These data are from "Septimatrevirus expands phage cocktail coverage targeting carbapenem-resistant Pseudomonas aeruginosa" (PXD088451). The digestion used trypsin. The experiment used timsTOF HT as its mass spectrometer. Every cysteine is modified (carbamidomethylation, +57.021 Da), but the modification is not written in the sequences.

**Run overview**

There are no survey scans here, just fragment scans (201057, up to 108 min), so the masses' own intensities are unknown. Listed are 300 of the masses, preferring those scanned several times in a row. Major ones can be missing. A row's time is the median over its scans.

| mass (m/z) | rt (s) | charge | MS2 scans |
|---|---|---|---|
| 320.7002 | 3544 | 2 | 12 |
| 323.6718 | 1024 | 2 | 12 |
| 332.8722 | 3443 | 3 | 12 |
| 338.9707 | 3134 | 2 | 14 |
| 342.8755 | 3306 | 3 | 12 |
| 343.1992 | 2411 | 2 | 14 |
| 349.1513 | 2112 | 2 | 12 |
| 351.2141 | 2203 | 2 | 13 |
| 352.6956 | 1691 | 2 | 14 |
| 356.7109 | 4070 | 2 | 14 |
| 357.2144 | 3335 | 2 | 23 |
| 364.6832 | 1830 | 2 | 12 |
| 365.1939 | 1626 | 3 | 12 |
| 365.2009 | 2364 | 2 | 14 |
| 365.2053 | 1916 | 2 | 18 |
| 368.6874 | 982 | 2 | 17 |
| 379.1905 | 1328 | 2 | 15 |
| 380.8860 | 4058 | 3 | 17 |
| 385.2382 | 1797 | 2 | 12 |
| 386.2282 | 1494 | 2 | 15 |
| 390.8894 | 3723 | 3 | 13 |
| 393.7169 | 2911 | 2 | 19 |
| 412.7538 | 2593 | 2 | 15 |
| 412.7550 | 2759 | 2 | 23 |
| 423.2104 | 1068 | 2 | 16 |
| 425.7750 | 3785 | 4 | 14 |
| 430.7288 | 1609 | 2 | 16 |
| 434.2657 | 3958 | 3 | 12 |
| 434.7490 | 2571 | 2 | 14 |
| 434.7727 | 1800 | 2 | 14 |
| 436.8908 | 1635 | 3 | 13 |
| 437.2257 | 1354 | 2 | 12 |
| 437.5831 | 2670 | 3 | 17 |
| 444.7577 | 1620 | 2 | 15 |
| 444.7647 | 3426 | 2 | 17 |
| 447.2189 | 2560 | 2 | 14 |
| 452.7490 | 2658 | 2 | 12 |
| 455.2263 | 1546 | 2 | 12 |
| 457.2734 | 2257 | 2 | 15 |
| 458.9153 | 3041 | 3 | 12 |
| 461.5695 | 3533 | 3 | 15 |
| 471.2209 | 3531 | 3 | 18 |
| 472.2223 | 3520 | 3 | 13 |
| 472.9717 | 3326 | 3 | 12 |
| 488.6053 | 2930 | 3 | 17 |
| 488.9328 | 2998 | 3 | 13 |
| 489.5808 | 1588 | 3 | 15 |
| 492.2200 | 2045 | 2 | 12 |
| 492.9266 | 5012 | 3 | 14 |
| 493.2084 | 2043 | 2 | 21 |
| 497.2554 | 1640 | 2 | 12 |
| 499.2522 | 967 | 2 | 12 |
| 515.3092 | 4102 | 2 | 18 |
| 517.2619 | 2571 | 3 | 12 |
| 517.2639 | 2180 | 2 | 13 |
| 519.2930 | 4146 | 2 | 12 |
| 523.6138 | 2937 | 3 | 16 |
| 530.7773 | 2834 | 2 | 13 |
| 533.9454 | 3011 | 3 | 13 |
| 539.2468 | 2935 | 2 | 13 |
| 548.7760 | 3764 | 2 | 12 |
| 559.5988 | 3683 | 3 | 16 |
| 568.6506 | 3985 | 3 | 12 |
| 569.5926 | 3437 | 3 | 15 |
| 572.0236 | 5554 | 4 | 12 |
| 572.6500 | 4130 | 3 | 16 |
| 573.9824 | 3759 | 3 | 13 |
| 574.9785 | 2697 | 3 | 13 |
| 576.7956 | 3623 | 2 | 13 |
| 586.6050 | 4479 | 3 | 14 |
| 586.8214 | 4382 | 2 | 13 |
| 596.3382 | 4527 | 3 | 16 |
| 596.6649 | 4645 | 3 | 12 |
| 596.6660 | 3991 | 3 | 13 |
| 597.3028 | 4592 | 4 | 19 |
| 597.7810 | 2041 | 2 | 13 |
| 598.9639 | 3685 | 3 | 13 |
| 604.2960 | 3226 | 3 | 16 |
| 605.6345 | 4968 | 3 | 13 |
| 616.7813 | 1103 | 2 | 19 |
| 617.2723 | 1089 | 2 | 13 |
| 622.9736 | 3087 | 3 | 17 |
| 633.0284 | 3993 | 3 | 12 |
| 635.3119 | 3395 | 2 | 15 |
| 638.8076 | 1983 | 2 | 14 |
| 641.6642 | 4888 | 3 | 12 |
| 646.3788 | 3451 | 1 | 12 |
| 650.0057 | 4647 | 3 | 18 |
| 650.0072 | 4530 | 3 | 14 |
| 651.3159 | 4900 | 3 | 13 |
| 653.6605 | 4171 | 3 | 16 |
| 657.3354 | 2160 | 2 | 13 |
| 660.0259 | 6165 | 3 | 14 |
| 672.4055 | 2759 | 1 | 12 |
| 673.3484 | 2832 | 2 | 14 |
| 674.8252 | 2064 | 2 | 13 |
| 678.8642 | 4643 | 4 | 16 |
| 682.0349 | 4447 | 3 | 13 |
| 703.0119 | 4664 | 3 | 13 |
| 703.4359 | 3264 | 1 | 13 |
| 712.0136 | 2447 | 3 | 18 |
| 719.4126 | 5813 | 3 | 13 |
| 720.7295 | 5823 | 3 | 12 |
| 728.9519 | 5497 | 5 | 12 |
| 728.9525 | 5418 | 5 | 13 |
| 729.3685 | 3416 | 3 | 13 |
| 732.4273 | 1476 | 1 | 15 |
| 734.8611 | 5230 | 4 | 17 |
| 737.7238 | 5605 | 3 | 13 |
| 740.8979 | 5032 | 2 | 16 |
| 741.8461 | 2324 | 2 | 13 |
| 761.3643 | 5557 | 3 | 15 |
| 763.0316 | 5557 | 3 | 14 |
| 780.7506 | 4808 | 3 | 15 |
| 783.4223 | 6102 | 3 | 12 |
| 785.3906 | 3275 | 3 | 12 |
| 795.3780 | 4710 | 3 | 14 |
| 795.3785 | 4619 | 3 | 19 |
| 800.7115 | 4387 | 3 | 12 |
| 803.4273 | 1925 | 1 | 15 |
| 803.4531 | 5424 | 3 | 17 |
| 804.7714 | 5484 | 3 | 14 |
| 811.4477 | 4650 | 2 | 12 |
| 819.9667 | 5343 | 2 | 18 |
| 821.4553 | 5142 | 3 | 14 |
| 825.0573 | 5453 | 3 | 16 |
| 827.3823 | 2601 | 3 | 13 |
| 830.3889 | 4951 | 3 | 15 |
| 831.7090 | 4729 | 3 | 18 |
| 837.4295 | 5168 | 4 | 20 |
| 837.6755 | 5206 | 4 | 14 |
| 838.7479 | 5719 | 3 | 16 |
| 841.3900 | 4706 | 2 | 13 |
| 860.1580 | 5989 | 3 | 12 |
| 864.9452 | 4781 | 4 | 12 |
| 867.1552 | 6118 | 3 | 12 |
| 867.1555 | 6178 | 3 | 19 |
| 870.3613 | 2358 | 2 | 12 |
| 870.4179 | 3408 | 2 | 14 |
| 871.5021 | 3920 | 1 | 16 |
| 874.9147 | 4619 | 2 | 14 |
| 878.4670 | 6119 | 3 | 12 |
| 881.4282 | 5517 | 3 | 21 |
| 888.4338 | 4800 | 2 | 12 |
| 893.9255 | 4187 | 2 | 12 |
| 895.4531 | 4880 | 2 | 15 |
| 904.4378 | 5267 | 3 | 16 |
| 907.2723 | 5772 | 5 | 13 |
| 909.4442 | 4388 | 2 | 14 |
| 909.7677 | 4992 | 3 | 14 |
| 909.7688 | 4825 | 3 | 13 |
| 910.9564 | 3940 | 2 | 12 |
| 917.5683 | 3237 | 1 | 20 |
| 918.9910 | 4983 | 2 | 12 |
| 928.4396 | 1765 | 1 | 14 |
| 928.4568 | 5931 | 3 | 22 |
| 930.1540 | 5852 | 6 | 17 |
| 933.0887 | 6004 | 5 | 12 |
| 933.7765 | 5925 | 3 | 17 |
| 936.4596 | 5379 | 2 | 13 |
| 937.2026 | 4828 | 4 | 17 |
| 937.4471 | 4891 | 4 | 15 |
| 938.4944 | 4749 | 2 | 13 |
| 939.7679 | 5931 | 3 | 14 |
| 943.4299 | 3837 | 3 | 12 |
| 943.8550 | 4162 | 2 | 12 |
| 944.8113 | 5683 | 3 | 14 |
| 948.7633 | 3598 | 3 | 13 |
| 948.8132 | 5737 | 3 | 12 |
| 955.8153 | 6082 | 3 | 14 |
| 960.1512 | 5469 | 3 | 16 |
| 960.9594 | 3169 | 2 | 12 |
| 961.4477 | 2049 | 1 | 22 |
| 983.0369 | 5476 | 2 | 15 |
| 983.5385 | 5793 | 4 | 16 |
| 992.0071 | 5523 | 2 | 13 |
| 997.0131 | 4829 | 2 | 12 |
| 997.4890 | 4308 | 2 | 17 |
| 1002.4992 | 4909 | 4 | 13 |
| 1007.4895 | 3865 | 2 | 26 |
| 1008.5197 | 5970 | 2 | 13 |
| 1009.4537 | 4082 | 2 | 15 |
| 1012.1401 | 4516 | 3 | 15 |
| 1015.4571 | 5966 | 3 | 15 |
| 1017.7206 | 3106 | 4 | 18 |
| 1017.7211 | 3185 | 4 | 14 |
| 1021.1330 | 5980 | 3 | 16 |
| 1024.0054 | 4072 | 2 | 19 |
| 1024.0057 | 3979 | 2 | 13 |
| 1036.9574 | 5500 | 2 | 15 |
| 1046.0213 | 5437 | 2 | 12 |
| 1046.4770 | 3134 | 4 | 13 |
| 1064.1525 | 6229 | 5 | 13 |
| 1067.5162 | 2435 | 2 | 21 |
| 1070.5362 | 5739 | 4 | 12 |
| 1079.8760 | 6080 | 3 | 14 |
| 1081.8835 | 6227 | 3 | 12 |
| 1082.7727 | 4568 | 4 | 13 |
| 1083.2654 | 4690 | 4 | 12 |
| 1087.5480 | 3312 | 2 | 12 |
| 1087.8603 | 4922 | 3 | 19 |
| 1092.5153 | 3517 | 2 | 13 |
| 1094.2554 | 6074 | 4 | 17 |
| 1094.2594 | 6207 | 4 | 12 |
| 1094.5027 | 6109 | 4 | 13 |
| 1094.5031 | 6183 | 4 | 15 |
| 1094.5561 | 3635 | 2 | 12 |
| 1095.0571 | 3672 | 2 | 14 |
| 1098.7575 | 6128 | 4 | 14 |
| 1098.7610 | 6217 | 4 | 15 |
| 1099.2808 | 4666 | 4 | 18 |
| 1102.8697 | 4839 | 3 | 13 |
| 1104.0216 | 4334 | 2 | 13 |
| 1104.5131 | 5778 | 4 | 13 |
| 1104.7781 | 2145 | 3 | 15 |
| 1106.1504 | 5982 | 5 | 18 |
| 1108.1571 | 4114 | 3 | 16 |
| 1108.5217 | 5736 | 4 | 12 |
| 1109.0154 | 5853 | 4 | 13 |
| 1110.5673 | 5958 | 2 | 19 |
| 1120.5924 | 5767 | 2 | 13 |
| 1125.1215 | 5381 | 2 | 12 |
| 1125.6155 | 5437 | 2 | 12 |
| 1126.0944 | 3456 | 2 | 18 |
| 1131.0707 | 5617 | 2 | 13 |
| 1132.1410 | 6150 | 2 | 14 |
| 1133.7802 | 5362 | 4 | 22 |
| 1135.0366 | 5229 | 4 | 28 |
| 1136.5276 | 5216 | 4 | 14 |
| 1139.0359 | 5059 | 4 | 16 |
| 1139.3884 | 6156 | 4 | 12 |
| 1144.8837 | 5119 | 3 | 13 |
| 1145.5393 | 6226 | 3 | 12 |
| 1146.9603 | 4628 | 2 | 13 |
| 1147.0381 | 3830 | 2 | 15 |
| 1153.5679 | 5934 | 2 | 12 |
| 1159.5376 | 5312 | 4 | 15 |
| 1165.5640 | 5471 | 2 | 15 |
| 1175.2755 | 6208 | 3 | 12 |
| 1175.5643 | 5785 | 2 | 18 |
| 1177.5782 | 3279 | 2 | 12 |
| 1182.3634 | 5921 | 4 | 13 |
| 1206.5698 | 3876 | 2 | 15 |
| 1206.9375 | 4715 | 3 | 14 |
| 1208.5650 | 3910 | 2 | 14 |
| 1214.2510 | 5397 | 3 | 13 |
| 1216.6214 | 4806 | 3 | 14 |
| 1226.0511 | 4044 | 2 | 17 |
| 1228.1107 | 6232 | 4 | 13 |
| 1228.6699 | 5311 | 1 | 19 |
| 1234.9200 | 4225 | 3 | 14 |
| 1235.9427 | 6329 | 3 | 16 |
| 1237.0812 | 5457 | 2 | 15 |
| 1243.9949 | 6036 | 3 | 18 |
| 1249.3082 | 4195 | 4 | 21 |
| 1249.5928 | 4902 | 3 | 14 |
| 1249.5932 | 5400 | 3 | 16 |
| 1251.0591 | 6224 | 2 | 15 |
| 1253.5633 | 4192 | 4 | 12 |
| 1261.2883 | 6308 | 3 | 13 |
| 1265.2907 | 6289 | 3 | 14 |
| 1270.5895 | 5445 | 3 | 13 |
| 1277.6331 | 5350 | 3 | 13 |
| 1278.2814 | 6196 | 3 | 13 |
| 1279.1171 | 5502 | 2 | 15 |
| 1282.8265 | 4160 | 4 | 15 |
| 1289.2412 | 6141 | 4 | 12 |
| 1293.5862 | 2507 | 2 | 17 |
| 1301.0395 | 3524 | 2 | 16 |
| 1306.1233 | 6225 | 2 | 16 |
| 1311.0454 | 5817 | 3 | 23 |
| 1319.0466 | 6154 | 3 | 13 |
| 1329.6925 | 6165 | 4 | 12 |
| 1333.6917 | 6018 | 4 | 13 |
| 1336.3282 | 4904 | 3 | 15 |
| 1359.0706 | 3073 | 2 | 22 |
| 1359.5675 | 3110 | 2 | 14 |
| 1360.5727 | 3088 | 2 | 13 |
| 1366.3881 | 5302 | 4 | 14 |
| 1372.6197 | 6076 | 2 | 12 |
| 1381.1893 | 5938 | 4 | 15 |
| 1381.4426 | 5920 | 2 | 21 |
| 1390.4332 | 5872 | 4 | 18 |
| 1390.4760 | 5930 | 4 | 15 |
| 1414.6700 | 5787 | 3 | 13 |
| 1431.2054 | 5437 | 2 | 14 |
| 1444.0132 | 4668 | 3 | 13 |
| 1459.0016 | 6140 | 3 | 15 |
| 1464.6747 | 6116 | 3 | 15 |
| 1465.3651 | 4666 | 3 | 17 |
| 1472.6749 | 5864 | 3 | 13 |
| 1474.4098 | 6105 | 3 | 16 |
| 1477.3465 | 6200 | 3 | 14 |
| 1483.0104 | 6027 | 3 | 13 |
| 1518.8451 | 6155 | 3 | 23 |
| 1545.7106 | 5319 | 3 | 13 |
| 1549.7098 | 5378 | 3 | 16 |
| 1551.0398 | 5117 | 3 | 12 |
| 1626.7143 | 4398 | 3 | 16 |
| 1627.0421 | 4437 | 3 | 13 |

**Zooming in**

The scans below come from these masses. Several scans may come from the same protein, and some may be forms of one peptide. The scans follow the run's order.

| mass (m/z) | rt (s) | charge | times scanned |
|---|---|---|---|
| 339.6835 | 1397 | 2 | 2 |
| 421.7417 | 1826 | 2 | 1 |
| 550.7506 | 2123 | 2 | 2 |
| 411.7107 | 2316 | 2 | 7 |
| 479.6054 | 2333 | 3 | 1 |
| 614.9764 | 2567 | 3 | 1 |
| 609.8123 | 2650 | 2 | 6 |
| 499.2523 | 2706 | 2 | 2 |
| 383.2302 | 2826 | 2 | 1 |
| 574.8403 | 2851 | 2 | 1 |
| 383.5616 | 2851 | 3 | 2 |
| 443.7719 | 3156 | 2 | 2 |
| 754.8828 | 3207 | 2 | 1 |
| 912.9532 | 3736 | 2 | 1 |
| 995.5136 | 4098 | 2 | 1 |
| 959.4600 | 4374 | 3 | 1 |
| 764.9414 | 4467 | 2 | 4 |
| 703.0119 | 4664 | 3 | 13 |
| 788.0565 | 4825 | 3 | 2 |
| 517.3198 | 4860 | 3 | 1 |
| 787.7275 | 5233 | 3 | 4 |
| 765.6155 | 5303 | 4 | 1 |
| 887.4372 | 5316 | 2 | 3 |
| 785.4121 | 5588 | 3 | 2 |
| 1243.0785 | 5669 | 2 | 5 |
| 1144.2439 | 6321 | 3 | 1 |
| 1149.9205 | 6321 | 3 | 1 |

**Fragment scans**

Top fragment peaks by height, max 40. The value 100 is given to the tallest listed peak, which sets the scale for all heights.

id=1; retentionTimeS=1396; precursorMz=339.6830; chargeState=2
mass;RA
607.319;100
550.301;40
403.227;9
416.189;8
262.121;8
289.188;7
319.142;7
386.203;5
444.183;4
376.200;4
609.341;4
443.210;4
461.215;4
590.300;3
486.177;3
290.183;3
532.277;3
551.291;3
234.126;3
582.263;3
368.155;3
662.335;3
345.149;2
Hits: {"AGFNAAK": "99%"}
Explained peaks: 289.19 y3 +AAK; 403.23 y4 +N; 550.30 y5 +F; 607.32 y6 +G; 461.22 b5; 386.20 y4-17; 590.30 y6-17; 443.21 b5-18; 444.18 b5-17; 234.13 int FN-28; 262.12 int FN; 319.14 int GFN

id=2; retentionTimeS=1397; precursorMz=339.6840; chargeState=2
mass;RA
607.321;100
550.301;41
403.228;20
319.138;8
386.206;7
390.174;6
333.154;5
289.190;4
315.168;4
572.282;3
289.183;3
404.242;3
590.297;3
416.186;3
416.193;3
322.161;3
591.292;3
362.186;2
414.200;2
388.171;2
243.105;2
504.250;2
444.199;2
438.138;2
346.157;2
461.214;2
Same precursor as scan 1 and at about the same time. The peaks in common include that scan's b5, y3, y4, y5 and y6.
Hits: {"AGFNAAK": "99%"}
Explained peaks: 289.19 y3 +AAK; 403.23 y4 +N; 550.30 y5 +F; 607.32 y6 +G; 390.17 b4; 461.21 b5 +A; 386.21 y4-17; 590.30 y6-17; 319.14 int GFN; 333.15 int FNA

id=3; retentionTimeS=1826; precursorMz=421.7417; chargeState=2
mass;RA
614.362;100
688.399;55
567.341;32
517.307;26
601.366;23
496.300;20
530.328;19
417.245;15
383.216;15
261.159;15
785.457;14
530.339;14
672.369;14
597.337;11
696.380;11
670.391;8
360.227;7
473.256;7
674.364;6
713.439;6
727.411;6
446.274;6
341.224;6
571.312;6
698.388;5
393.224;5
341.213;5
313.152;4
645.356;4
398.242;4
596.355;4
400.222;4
Hits: {"GPSALGVNK": "99%"}
Explained peaks: 261.16 y2 +NK; 360.23 y3 +V; 417.25 y4 +G; 530.33 y5 +L; 601.37 y6 +A; 688.40 y7 +S; 785.46 y8 +P; 393.22 y8^2; 313.15 b4; 696.38 b8; 400.22 y4-17; 670.39 y7-18

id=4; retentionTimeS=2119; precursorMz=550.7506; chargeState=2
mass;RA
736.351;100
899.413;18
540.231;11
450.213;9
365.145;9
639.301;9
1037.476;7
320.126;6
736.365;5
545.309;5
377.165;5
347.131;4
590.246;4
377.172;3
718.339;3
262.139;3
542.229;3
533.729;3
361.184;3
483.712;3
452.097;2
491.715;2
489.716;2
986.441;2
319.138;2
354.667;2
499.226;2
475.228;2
Hits: {"NSYPVYDDK": "99%"}
Explained peaks: 262.14 y2 +DK; 377.17 y3 +D; 540.23 y4 +Y; 639.30 y5 +V; 736.35 y6 +P; 899.41 y7 +Y; 450.21 y7^2; 986.44 y8 +S; 365.15 b3 +NSY; 718.34 y6-18; 347.13 b3-18; 542.23 parent-17^2; 590.25 int PVYDD

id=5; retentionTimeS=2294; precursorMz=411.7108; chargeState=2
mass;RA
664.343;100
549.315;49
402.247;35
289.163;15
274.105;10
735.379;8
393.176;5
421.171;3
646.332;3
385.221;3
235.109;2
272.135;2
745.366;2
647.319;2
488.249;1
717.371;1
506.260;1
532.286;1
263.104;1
Hits: {"SADFIGGR": "99%"}
Explained peaks: 289.16 y3 +GGR; 402.25 y4 +I; 549.32 y5 +F; 664.34 y6 +D; 735.38 y7 +A; 274.11 b3 +SAD; 421.17 b4 +F; 272.14 y3-17; 385.22 y4-17; 532.29 y5-17; 646.33 y6-18; 647.32 y6-17; 717.37 y7-18; 393.18 a4; 235.11 int DF-28; 263.10 int DF

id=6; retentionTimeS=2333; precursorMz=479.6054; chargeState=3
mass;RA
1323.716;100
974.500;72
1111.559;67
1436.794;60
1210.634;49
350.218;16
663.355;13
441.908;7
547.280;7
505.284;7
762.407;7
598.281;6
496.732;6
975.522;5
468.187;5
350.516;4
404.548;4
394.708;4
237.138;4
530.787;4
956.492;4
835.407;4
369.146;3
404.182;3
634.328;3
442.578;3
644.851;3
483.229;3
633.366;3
Hits: {"ILVHPDKEQVMK": "99%"}
Explained peaks: 505.28 y4; 634.33 y5 +E; 762.41 y6 +K; 974.50 y8 +PD; 1111.56 y9 +H; 1210.63 y10 +V; 1323.72 y11 +L; 441.91 y11^3; 530.79 b9^2; 956.49 y8-18; 547.28 y9-18^2; 1436.79 parent; 237.14 int VH; 350.22 int LVH; 598.28 int PDKEQ

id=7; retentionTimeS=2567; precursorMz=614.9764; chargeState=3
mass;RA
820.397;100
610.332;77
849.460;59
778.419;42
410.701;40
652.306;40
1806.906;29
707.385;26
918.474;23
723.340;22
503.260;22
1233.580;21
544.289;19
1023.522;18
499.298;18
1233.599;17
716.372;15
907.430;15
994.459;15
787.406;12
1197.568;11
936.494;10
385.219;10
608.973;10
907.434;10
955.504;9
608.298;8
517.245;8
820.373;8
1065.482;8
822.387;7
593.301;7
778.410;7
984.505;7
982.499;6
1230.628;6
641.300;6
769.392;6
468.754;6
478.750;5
Hits: {"RLDPQPAASSPAGSGFER": "99%"}
Explained peaks: 652.31 y6; 723.34 y7 +A; 820.40 y8 +P; 410.70 y8^2; 907.43 y9 +S; 994.46 y10 +S; 1065.48 y11 +A; 1233.58 y13 +PA; 385.22 b3 +RLD; 610.33 b5 +PQ; 707.39 b6 +P; 778.42 b7 +A; 849.46 b8 +A; 936.49 b9 +S; 468.75 b9^2; 1023.52 b10 +S; 608.30 y13-18^2; 593.30 b5-17; 918.47 b9-18; 503.26 b10-18^2; 1230.63 b13-18; 608.97 parent-18^3; 517.25 int PAGSGF

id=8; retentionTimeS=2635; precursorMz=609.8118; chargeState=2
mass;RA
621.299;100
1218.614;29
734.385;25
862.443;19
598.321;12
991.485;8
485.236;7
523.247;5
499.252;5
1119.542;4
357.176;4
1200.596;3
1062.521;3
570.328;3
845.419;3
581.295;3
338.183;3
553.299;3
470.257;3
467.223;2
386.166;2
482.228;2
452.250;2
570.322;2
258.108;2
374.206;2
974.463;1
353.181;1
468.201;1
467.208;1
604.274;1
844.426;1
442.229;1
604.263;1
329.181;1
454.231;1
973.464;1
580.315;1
Hits: {"VGAEQLPGEYR": "99%"}
Explained peaks: 338.18 y2 +YR; 467.22 y3 +E; 621.30 y5 +PG; 734.39 y6 +L; 862.44 y7 +Q; 991.49 y8 +E; 1062.52 y9 +A; 1119.54 y10 +G; 357.18 b4; 485.24 b5 +Q; 598.32 b6 +L; 604.27 y5-17; 844.43 y7-18; 845.42 y7-17; 973.46 y8-18; 974.46 y8-17; 523.25 y9-17^2; 580.32 b6-18; 581.30 b6-17; 329.18 a4; 570.32 a6; 1218.61 parent; 258.11 int EQ; 386.17 int GAEQ; 442.23 int AEQL

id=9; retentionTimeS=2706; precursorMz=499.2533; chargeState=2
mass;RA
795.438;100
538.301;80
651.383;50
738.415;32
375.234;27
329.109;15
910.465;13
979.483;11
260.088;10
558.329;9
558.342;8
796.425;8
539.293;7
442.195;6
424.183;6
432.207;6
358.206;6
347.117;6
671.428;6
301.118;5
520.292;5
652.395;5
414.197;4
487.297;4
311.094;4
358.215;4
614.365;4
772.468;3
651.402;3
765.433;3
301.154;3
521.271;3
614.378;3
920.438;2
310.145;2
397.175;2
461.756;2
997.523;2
Hits: {"SDGSLYSIR": "99%"}
Explained peaks: 375.23 y3 +SIR; 538.30 y4 +Y; 651.38 y5 +L; 738.42 y6 +S; 795.44 y7 +G; 910.47 y8 +D; 260.09 b3 +SDG; 347.12 b4 +S; 358.21 y3-17; 520.29 y4-18; 521.27 y4-17; 329.11 b4-18; 442.20 b5-18

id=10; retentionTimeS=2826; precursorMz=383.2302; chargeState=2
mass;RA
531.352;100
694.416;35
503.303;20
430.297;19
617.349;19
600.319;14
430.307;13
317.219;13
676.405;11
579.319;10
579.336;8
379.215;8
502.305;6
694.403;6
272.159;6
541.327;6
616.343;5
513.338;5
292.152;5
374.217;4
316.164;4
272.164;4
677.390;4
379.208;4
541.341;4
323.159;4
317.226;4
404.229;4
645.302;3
Hits: {"AYTLGIK": "85%", "another sequence or form": "15%"}
Explained peaks: 317.22 y3 +GIK; 430.31 y4 +L; 531.35 y5 +T; 694.42 y6 +Y; 513.34 y5-18; 676.41 y6-18; 677.39 y6-17; 374.22 parent-18^2; 272.16 int TLG

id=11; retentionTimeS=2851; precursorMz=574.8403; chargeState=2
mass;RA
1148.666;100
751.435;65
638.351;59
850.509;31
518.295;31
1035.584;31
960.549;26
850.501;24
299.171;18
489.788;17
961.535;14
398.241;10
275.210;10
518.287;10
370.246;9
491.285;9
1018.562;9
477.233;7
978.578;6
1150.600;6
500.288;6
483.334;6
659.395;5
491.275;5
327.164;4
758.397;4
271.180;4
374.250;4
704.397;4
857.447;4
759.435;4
Hits: {"LGQVLFTDKK": "99%"}
Explained peaks: 275.21 y2 +KK; 491.29 y4 +TD; 638.35 y5 +F; 751.44 y6 +L; 850.50 y7 +V; 978.58 y8 +Q; 489.79 y8^2; 1035.58 y9 +G; 518.30 y9^2; 299.17 b3 +LGQ; 398.24 b4 +V; 759.44 b7 +LFT; 960.55 y8-18; 961.54 y8-17; 1018.56 y9-17; 857.45 b8-17; 271.18 a3; 370.25 a4; 1148.67 parent; 477.23 int LFTD

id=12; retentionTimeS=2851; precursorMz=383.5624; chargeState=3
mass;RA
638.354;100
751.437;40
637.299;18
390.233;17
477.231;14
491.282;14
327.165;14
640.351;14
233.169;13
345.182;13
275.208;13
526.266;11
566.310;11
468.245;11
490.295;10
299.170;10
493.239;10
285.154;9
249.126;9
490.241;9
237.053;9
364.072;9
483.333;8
Same neutral mass as scan 11, at another charge and at about the same time. The peaks in common include scan 11's b3, y2, y4, y5 and y6.
Hits: {"LGQVLFTDKK": "99%"}
Explained peaks: 275.21 y2 +KK; 390.23 y3 +D; 491.28 y4 +T; 638.35 y5 +F; 751.44 y6 +L; 299.17 b3 +LGQ; 285.15 int GQV; 477.23 int LFTD

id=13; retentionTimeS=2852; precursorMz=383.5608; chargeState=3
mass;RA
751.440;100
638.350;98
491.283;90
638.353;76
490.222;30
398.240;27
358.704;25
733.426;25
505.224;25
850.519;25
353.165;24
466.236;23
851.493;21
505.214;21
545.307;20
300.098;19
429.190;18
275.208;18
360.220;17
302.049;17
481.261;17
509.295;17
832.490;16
Same precursor as scan 12 and at about the same time. Recurring here: scan 12's y2, y4, y5 and y6.
Hits: {"LGQVLFTDKK": "99%"}
Explained peaks: 275.21 y2 +KK; 491.28 y4 +TD; 638.35 y5 +F; 751.44 y6 +L; 398.24 b4; 733.43 y6-18; 832.49 y7-18; 509.30 y9-18^2

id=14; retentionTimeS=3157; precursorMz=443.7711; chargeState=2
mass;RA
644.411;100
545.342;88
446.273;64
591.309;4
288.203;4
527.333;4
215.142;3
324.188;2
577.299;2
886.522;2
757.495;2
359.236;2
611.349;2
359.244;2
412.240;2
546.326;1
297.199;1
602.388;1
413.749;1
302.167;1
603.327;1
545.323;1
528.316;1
Hits: {"EIVVSALR": "99%"}
Explained peaks: 288.20 y2 +LR; 446.27 y4 +SA; 545.34 y5 +V; 644.41 y6 +V; 757.50 y7 +I; 527.33 y5-18; 528.32 y5-17; 215.14 a2

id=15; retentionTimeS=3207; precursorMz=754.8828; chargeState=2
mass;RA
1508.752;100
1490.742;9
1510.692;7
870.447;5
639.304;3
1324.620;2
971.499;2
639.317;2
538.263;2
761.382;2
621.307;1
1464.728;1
Hits: {"HGTLETPPSVEWR": "60%", "another sequence or form": "40%"}
Explained peaks: 870.45 y7; 971.50 y8 +T; 538.26 b5; 639.30 b6 +T; 621.31 b6-18; 1508.75 parent

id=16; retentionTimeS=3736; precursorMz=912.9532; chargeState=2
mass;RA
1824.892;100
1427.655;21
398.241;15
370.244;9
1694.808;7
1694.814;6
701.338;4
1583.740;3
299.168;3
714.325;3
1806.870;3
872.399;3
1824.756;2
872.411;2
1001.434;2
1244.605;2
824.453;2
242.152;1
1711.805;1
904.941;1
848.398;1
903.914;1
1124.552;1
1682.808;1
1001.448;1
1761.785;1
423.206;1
Hits: {"IQGVPDTLEGNPDWQR": "90%"}
Explained peaks: 701.34 y5; 872.40 y7 +GN; 1001.45 y8 +E; 1427.66 y12; 714.33 y12^2; 1583.74 y14 +GV; 1711.81 y15 +Q; 242.15 b2 +IQ; 299.17 b3 +G; 398.24 b4 +V; 824.45 b8; 1124.55 b11 +EGN; 1694.81 y15-17; 370.24 a4; 1824.89 parent

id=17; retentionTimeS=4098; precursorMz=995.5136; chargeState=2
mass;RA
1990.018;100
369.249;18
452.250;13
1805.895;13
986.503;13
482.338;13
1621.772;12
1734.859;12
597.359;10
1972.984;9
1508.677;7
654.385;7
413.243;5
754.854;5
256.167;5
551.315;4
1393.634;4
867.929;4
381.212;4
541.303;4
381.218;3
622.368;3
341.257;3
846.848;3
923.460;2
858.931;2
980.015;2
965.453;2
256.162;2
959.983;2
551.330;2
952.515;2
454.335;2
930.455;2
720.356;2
Hits: {"AIAILDGPNSTDEAAVAYAK": "99%"}
Explained peaks: 381.21 y3 +YAK; 452.25 y4 +A; 551.32 y5 +V; 622.37 y6 +A; 1393.63 y14; 1508.68 y15 +D; 754.85 y15^2; 1621.77 y16 +L; 1734.86 y17 +I; 867.93 y17^2; 1805.90 y18 +A; 959.98 y19^2 +I; 256.17 b3 +AIA; 369.25 b4 +I; 482.34 b5 +L; 597.36 b6 +D; 654.39 b7 +G; 952.52 b10 +PNS; 858.93 y17-18^2; 341.26 a4; 986.50 parent-18^2; 1990.02 parent; 413.24 int AILD

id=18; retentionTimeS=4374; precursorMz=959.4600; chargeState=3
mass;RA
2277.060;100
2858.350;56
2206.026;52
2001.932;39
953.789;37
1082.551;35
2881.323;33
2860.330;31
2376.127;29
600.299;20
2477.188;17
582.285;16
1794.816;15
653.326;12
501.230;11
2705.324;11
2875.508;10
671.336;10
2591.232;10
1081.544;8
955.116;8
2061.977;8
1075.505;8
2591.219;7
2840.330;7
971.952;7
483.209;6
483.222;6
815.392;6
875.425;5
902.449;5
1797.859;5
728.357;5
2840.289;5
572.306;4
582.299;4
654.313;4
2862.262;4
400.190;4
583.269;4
Hits: {"GDLNTVAGFGFYQHGETPGLGGEVDNPK": "90%"}
Explained peaks: 572.31 y5; 815.39 y8 +GGE; 1082.55 y11 +PGL; 1797.86 y17; 2001.93 y19 +GF; 2206.03 y21 +GF; 2277.06 y22 +A; 2376.13 y23 +V; 2477.19 y24 +T; 2591.22 y25 +N; 400.19 b4; 501.23 b5 +T; 600.30 b6 +V; 671.34 b7 +A; 728.36 b8 +G; 875.43 b9 +F; 1794.82 b17; 2061.98 b20 +PGL; 483.22 b5-18; 582.29 b6-18; 583.27 b6-17; 653.33 b7-18; 654.31 b7-17; 953.79 parent-17^3

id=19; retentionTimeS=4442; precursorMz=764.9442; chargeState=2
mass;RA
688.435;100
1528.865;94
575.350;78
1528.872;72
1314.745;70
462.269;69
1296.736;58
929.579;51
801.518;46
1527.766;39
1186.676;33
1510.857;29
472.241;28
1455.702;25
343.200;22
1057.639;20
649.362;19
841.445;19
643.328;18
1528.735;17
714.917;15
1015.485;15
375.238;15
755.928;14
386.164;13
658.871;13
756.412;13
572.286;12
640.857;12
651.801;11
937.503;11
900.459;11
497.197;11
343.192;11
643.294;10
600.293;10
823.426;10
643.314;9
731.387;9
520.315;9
Hits: {"TLQEQQLLLSSLR": "99%"}
Explained peaks: 375.24 y3 +SLR; 462.27 y4 +S; 575.35 y5 +L; 688.44 y6 +L; 801.52 y7 +L; 929.58 y8 +Q; 1057.64 y9 +Q; 1186.68 y10 +E; 1314.75 y11 +Q; 343.20 b3 +TLQ; 472.24 b4 +E; 600.29 b5 +Q; 841.45 b7 +QL; 520.32 y9-18^2; 1296.74 y11-18; 649.36 y11-17^2; 823.43 b7-18; 937.50 b8-17; 755.93 parent-18^2; 756.41 parent-17^2; 1528.87 parent

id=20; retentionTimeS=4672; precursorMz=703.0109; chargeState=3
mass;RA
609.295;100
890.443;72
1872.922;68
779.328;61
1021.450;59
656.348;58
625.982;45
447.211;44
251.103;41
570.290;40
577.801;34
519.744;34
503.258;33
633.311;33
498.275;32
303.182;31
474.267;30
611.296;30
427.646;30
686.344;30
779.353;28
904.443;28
Hits: unidentified

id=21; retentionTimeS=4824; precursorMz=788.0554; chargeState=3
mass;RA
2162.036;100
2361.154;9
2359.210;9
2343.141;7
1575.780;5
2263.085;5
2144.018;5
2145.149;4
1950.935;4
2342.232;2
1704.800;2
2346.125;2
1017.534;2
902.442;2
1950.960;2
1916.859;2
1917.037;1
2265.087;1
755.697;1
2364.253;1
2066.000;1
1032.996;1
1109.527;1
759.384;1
Hits: {"VTPNFVQDGVHNFFNN(deam)LGDVK": "30%", "VTPNFVQDGVHN(deam)FFNNLGDVK": "25%", "VTPNFVQDGVHNFFN(deam)NLGDVK": "25%", "another sequence or form": "20%"}
The peaks do not settle the modification site.
Explained peaks (first sequence): 1704.80 y15; 902.44 y16^2 +V; 1950.94 y17 +F; 1033.00 y18^2 +N; 2162.04 y19 +P; 2263.09 y20 +T; 2144.02 y19-18

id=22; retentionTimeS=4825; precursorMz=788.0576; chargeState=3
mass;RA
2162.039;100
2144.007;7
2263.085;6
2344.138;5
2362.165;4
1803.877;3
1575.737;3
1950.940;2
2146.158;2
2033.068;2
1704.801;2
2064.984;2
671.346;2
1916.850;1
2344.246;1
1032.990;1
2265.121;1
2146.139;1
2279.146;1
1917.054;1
Hits: {"VTPNFVQDGVHNFFNN(deam)LGDVK": "20%", "VTPNFVQDGVHN(deam)FFNNLGDVK": "20%", "VTPNFVQDGVHNFFN(deam)NLGDVK": "20%", "VTPNFVQ(deam)DGVHNFFNNLGDVK": "15%", "another sequence or form": "25%"}
The peaks do not settle the modification site.
Explained peaks (first sequence): 1704.80 y15; 1803.88 y16 +V; 1950.94 y17 +F; 2064.98 y18 +N; 1032.99 y18^2; 2162.04 y19 +P; 2263.09 y20 +T; 2362.17 parent

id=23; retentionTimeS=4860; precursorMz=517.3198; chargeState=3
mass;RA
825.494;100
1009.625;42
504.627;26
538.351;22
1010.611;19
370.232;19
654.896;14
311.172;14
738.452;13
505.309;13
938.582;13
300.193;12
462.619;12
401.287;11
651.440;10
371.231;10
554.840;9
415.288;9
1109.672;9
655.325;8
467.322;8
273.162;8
Hits: {"VAASIVAISSIHLLR": "99%"}
Explained peaks: 401.29 y3 +LLR; 538.35 y4 +H; 651.44 y5 +I; 738.45 y6 +S; 825.49 y7 +S; 938.58 y8 +I; 1009.63 y9 +A; 505.31 y9^2; 554.84 y10^2 +V; 654.90 y12^2 +SI; 311.17 b4-18; 300.19 int SIV; 371.23 int ASIV

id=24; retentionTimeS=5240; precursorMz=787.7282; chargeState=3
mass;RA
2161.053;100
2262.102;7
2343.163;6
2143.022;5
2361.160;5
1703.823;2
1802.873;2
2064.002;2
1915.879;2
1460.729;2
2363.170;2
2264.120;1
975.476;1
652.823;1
Hits: {"VTPNFVQDGVHNFFNNLGDVK": "45%", "VTPNFVQDGVHNFFNNIGDVK": "45%"}
Leucine and isoleucine cannot be told apart here.
Explained peaks (first sequence): 652.82 y11^2; 1460.73 y13 +GV; 1703.82 y15 +QD; 1802.87 y16 +V; 975.48 y17^2 +F; 2064.00 y18 +N; 2161.05 y19 +P; 2262.10 y20 +T; 2143.02 y19-18; 2361.16 parent

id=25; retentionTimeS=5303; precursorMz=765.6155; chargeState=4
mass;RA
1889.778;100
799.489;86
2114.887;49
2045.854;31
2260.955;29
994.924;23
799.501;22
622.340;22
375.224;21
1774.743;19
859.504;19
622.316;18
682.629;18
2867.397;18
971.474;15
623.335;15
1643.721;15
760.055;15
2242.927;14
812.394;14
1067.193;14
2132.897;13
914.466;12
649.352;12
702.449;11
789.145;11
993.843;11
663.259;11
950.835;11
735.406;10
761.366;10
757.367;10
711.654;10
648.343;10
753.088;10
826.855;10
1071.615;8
Hits: {"WNYQFTHHDLWDMDVGSQPTLLDLK": "90%"}
Explained peaks: 375.22 y3 +DLK; 702.45 y6 +TLL; 799.49 y7 +P; 1071.62 y10 +GSQ; 1643.72 b12; 1774.74 b13 +M; 1889.78 b14 +D; 994.92 b15^2 +V; 2045.85 b16 +G; 682.63 b16^3; 2132.90 b17 +S; 2260.96 b18 +Q; 757.37 y14-18^2; 2114.89 b17-18; 2242.93 b18-18; 761.37 parent-17^4

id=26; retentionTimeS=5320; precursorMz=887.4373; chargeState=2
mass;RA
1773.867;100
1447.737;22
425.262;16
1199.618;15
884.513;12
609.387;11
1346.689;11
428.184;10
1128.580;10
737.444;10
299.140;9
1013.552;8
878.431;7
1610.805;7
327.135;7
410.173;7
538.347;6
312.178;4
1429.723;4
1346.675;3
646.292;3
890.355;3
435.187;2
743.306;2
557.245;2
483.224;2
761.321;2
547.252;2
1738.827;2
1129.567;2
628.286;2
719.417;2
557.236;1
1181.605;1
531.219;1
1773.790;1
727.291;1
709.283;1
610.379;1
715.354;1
Hits: {"YYTFADEFQAILHR": "99%"}
Explained peaks: 312.18 y2 +HR; 425.26 y3 +L; 538.35 y4 +I; 609.39 y5 +A; 737.44 y6 +Q; 884.51 y7 +F; 1013.55 y8 +E; 1128.58 y9 +D; 1199.62 y10 +A; 1346.69 y11 +F; 1447.74 y12 +T; 1610.81 y13 +Y; 327.14 b2 +YY; 428.18 b3 +T; 646.29 b5 +FA; 761.32 b6 +D; 890.36 b7 +E; 1181.61 y10-18; 1429.72 y12-18; 410.17 b3-18; 557.24 b4-18; 628.29 b5-18; 743.31 b6-18; 299.14 a2; 878.43 parent-18^2; 1773.87 parent; 435.19 int TFAD; 483.22 int YTFA

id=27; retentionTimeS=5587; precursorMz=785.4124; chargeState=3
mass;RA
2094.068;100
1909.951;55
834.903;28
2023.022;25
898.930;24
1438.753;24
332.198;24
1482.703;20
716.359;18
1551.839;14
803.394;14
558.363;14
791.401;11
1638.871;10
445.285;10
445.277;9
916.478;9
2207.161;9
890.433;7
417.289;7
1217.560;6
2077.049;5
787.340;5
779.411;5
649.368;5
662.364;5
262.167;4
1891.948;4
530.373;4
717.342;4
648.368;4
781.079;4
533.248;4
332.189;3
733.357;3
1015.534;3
Hits: {"FLALLQSVQHWDISPSDELR": "99%"}
Explained peaks: 716.36 y6; 803.39 y7 +S; 916.48 y8 +I; 1482.70 y12; 834.90 y14^2 +SV; 898.93 y15^2 +Q; 1909.95 y16 +L; 2023.02 y17 +L; 2094.07 y18 +A; 2207.16 y19 +L; 332.20 b3 +FLA; 445.28 b4 +L; 558.36 b5 +L; 662.36 b11^2; 1438.75 b12 +D; 1551.84 b13 +I; 1638.87 b14 +S; 890.43 y15-17^2; 1891.95 y16-18; 2077.05 y18-17; 417.29 a4; 530.37 a5; 779.41 parent-18^3

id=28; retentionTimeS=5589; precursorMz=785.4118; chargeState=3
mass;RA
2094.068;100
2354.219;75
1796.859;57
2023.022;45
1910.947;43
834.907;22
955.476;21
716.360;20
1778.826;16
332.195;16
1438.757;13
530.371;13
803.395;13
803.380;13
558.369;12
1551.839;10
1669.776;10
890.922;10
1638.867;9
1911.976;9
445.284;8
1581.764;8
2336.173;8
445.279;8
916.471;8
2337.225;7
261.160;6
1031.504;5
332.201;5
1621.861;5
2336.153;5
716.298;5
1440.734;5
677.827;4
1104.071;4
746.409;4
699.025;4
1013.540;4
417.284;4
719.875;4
Same precursor as scan 27 and at about the same time. Recurring here: that scan's b13, b14, y6, y7, y8, y14^2, y17 and y18.
Hits: {"FLALLQSVQHWDISPSDELR": "99%"}
Explained peaks: 716.36 y6; 803.40 y7 +S; 916.47 y8 +I; 1031.50 y9 +D; 677.83 y11^2 +HW; 1581.76 y13 +VQ; 834.91 y14^2 +S; 1796.86 y15 +Q; 955.48 y16^2 +L; 2023.02 y17 +L; 2094.07 y18 +A; 1104.07 y19^2 +L; 261.16 b2 +FL; 332.20 b3 +A; 445.28 b4 +L; 558.37 b5 +L; 1438.76 b12; 719.88 b12^2; 1551.84 b13 +I; 1638.87 b14 +S; 1778.83 y15-18; 1621.86 b14-17; 417.28 a4; 530.37 a5; 2354.22 parent

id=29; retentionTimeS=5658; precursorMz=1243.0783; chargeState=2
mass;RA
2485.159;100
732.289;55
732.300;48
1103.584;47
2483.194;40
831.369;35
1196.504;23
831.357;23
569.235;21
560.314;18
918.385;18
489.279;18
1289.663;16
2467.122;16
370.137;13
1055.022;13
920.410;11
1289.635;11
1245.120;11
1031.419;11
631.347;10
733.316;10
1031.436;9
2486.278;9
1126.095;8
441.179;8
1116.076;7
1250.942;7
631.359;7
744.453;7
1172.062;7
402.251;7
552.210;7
Hits: not identified

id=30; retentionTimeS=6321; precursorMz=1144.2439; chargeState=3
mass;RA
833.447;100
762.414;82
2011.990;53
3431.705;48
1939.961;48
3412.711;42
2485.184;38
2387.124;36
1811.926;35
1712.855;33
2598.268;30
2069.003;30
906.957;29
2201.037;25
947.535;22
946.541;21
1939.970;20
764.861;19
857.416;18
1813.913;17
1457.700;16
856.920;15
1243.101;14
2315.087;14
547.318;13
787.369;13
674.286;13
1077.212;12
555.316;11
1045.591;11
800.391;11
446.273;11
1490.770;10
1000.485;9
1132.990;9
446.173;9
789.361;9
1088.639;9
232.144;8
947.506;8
Hits: {"IAPDMTDEETALVAAALVEAGMDAVIATNTTLGR": "90%"}
Explained peaks: 232.14 y2 +GR; 446.27 y4 +TL; 547.32 y5 +T; 762.41 y7 +TN; 833.45 y8 +A; 946.54 y9 +I; 1045.59 y10 +V; 1490.77 y15; 1457.70 b14; 1712.86 b17 +AAL; 1811.93 b18 +V; 2011.99 b20 +EA; 2069.00 b21 +G; 2315.09 b23 +MD; 2485.18 b25 +AV; 2598.27 b26 +I; 1813.91 y18-18

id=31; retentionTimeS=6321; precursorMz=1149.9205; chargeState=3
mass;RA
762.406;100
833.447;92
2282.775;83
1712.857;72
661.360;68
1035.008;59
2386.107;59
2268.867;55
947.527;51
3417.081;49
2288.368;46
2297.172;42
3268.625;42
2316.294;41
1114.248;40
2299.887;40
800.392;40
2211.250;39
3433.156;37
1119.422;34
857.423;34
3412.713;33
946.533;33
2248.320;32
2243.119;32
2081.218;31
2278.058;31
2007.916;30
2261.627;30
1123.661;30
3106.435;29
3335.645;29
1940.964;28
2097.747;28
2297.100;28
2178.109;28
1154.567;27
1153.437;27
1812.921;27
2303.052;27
Hits: {"IAPDMTDEETALVAAALVEAGM(ox)DAVIATNTTLGR selected as M+1": "60%", "another sequence or form": "40%"}
Explained peaks: 661.36 y6; 762.41 y7 +T; 833.45 y8 +A; 946.53 y9 +I; 1712.86 b17; 1940.96 b19 +VE

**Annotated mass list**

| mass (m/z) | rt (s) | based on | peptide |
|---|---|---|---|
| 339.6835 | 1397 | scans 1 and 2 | AGFNAAK |
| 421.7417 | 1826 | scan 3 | GPSALGVNK |
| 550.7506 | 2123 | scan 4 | NSYPVYDDK |
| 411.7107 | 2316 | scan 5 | SADFIGGR |
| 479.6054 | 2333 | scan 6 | ILVHPDKEQVMK |
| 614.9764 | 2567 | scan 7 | RLDPQPAASSPAGSGFER |
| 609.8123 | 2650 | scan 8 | VGAEQLPGEYR |
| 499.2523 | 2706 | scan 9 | SDGSLYSIR |
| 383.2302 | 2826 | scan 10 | AYTLGIK |
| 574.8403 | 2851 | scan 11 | LGQVLFTDKK |
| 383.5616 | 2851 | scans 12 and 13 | LGQVLFTDKK |
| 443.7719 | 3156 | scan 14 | EIVVSALR |
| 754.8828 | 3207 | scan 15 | HGTLETPPSVEWR (uncertain) |
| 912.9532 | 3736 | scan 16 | IQGVPDTLEGNPDWQR |
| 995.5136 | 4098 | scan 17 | AIAILDGPNSTDEAAVAYAK |
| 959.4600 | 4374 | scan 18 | GDLNTVAGFGFYQHGETPGLGGEVDNPK |
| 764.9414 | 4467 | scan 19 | TLQEQQLLLSSLR |
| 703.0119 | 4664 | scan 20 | not assigned |
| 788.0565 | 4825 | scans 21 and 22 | VTPNFVQDGVHNFFNN(deam)LGDVK (site uncertain) |
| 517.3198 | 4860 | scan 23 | VAASIVAISSIHLLR |
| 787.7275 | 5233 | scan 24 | VTPNFVQDGVHNFFNNLGDVK (I or L uncertain) |
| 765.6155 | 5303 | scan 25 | WNYQFTHHDLWDMDVGSQPTLLDLK |
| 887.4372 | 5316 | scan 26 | YYTFADEFQAILHR |
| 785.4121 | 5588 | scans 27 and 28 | FLALLQSVQHWDISPSDELR |
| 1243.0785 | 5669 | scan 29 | not assigned |
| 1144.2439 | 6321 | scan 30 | IAPDMTDEETALVAAALVEAGMDAVIATNTTLGR |
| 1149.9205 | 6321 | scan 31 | IAPDMTDEETALVAAALVEAGM(ox)DAVIATNTTLGR selected as M+1 (uncertain) |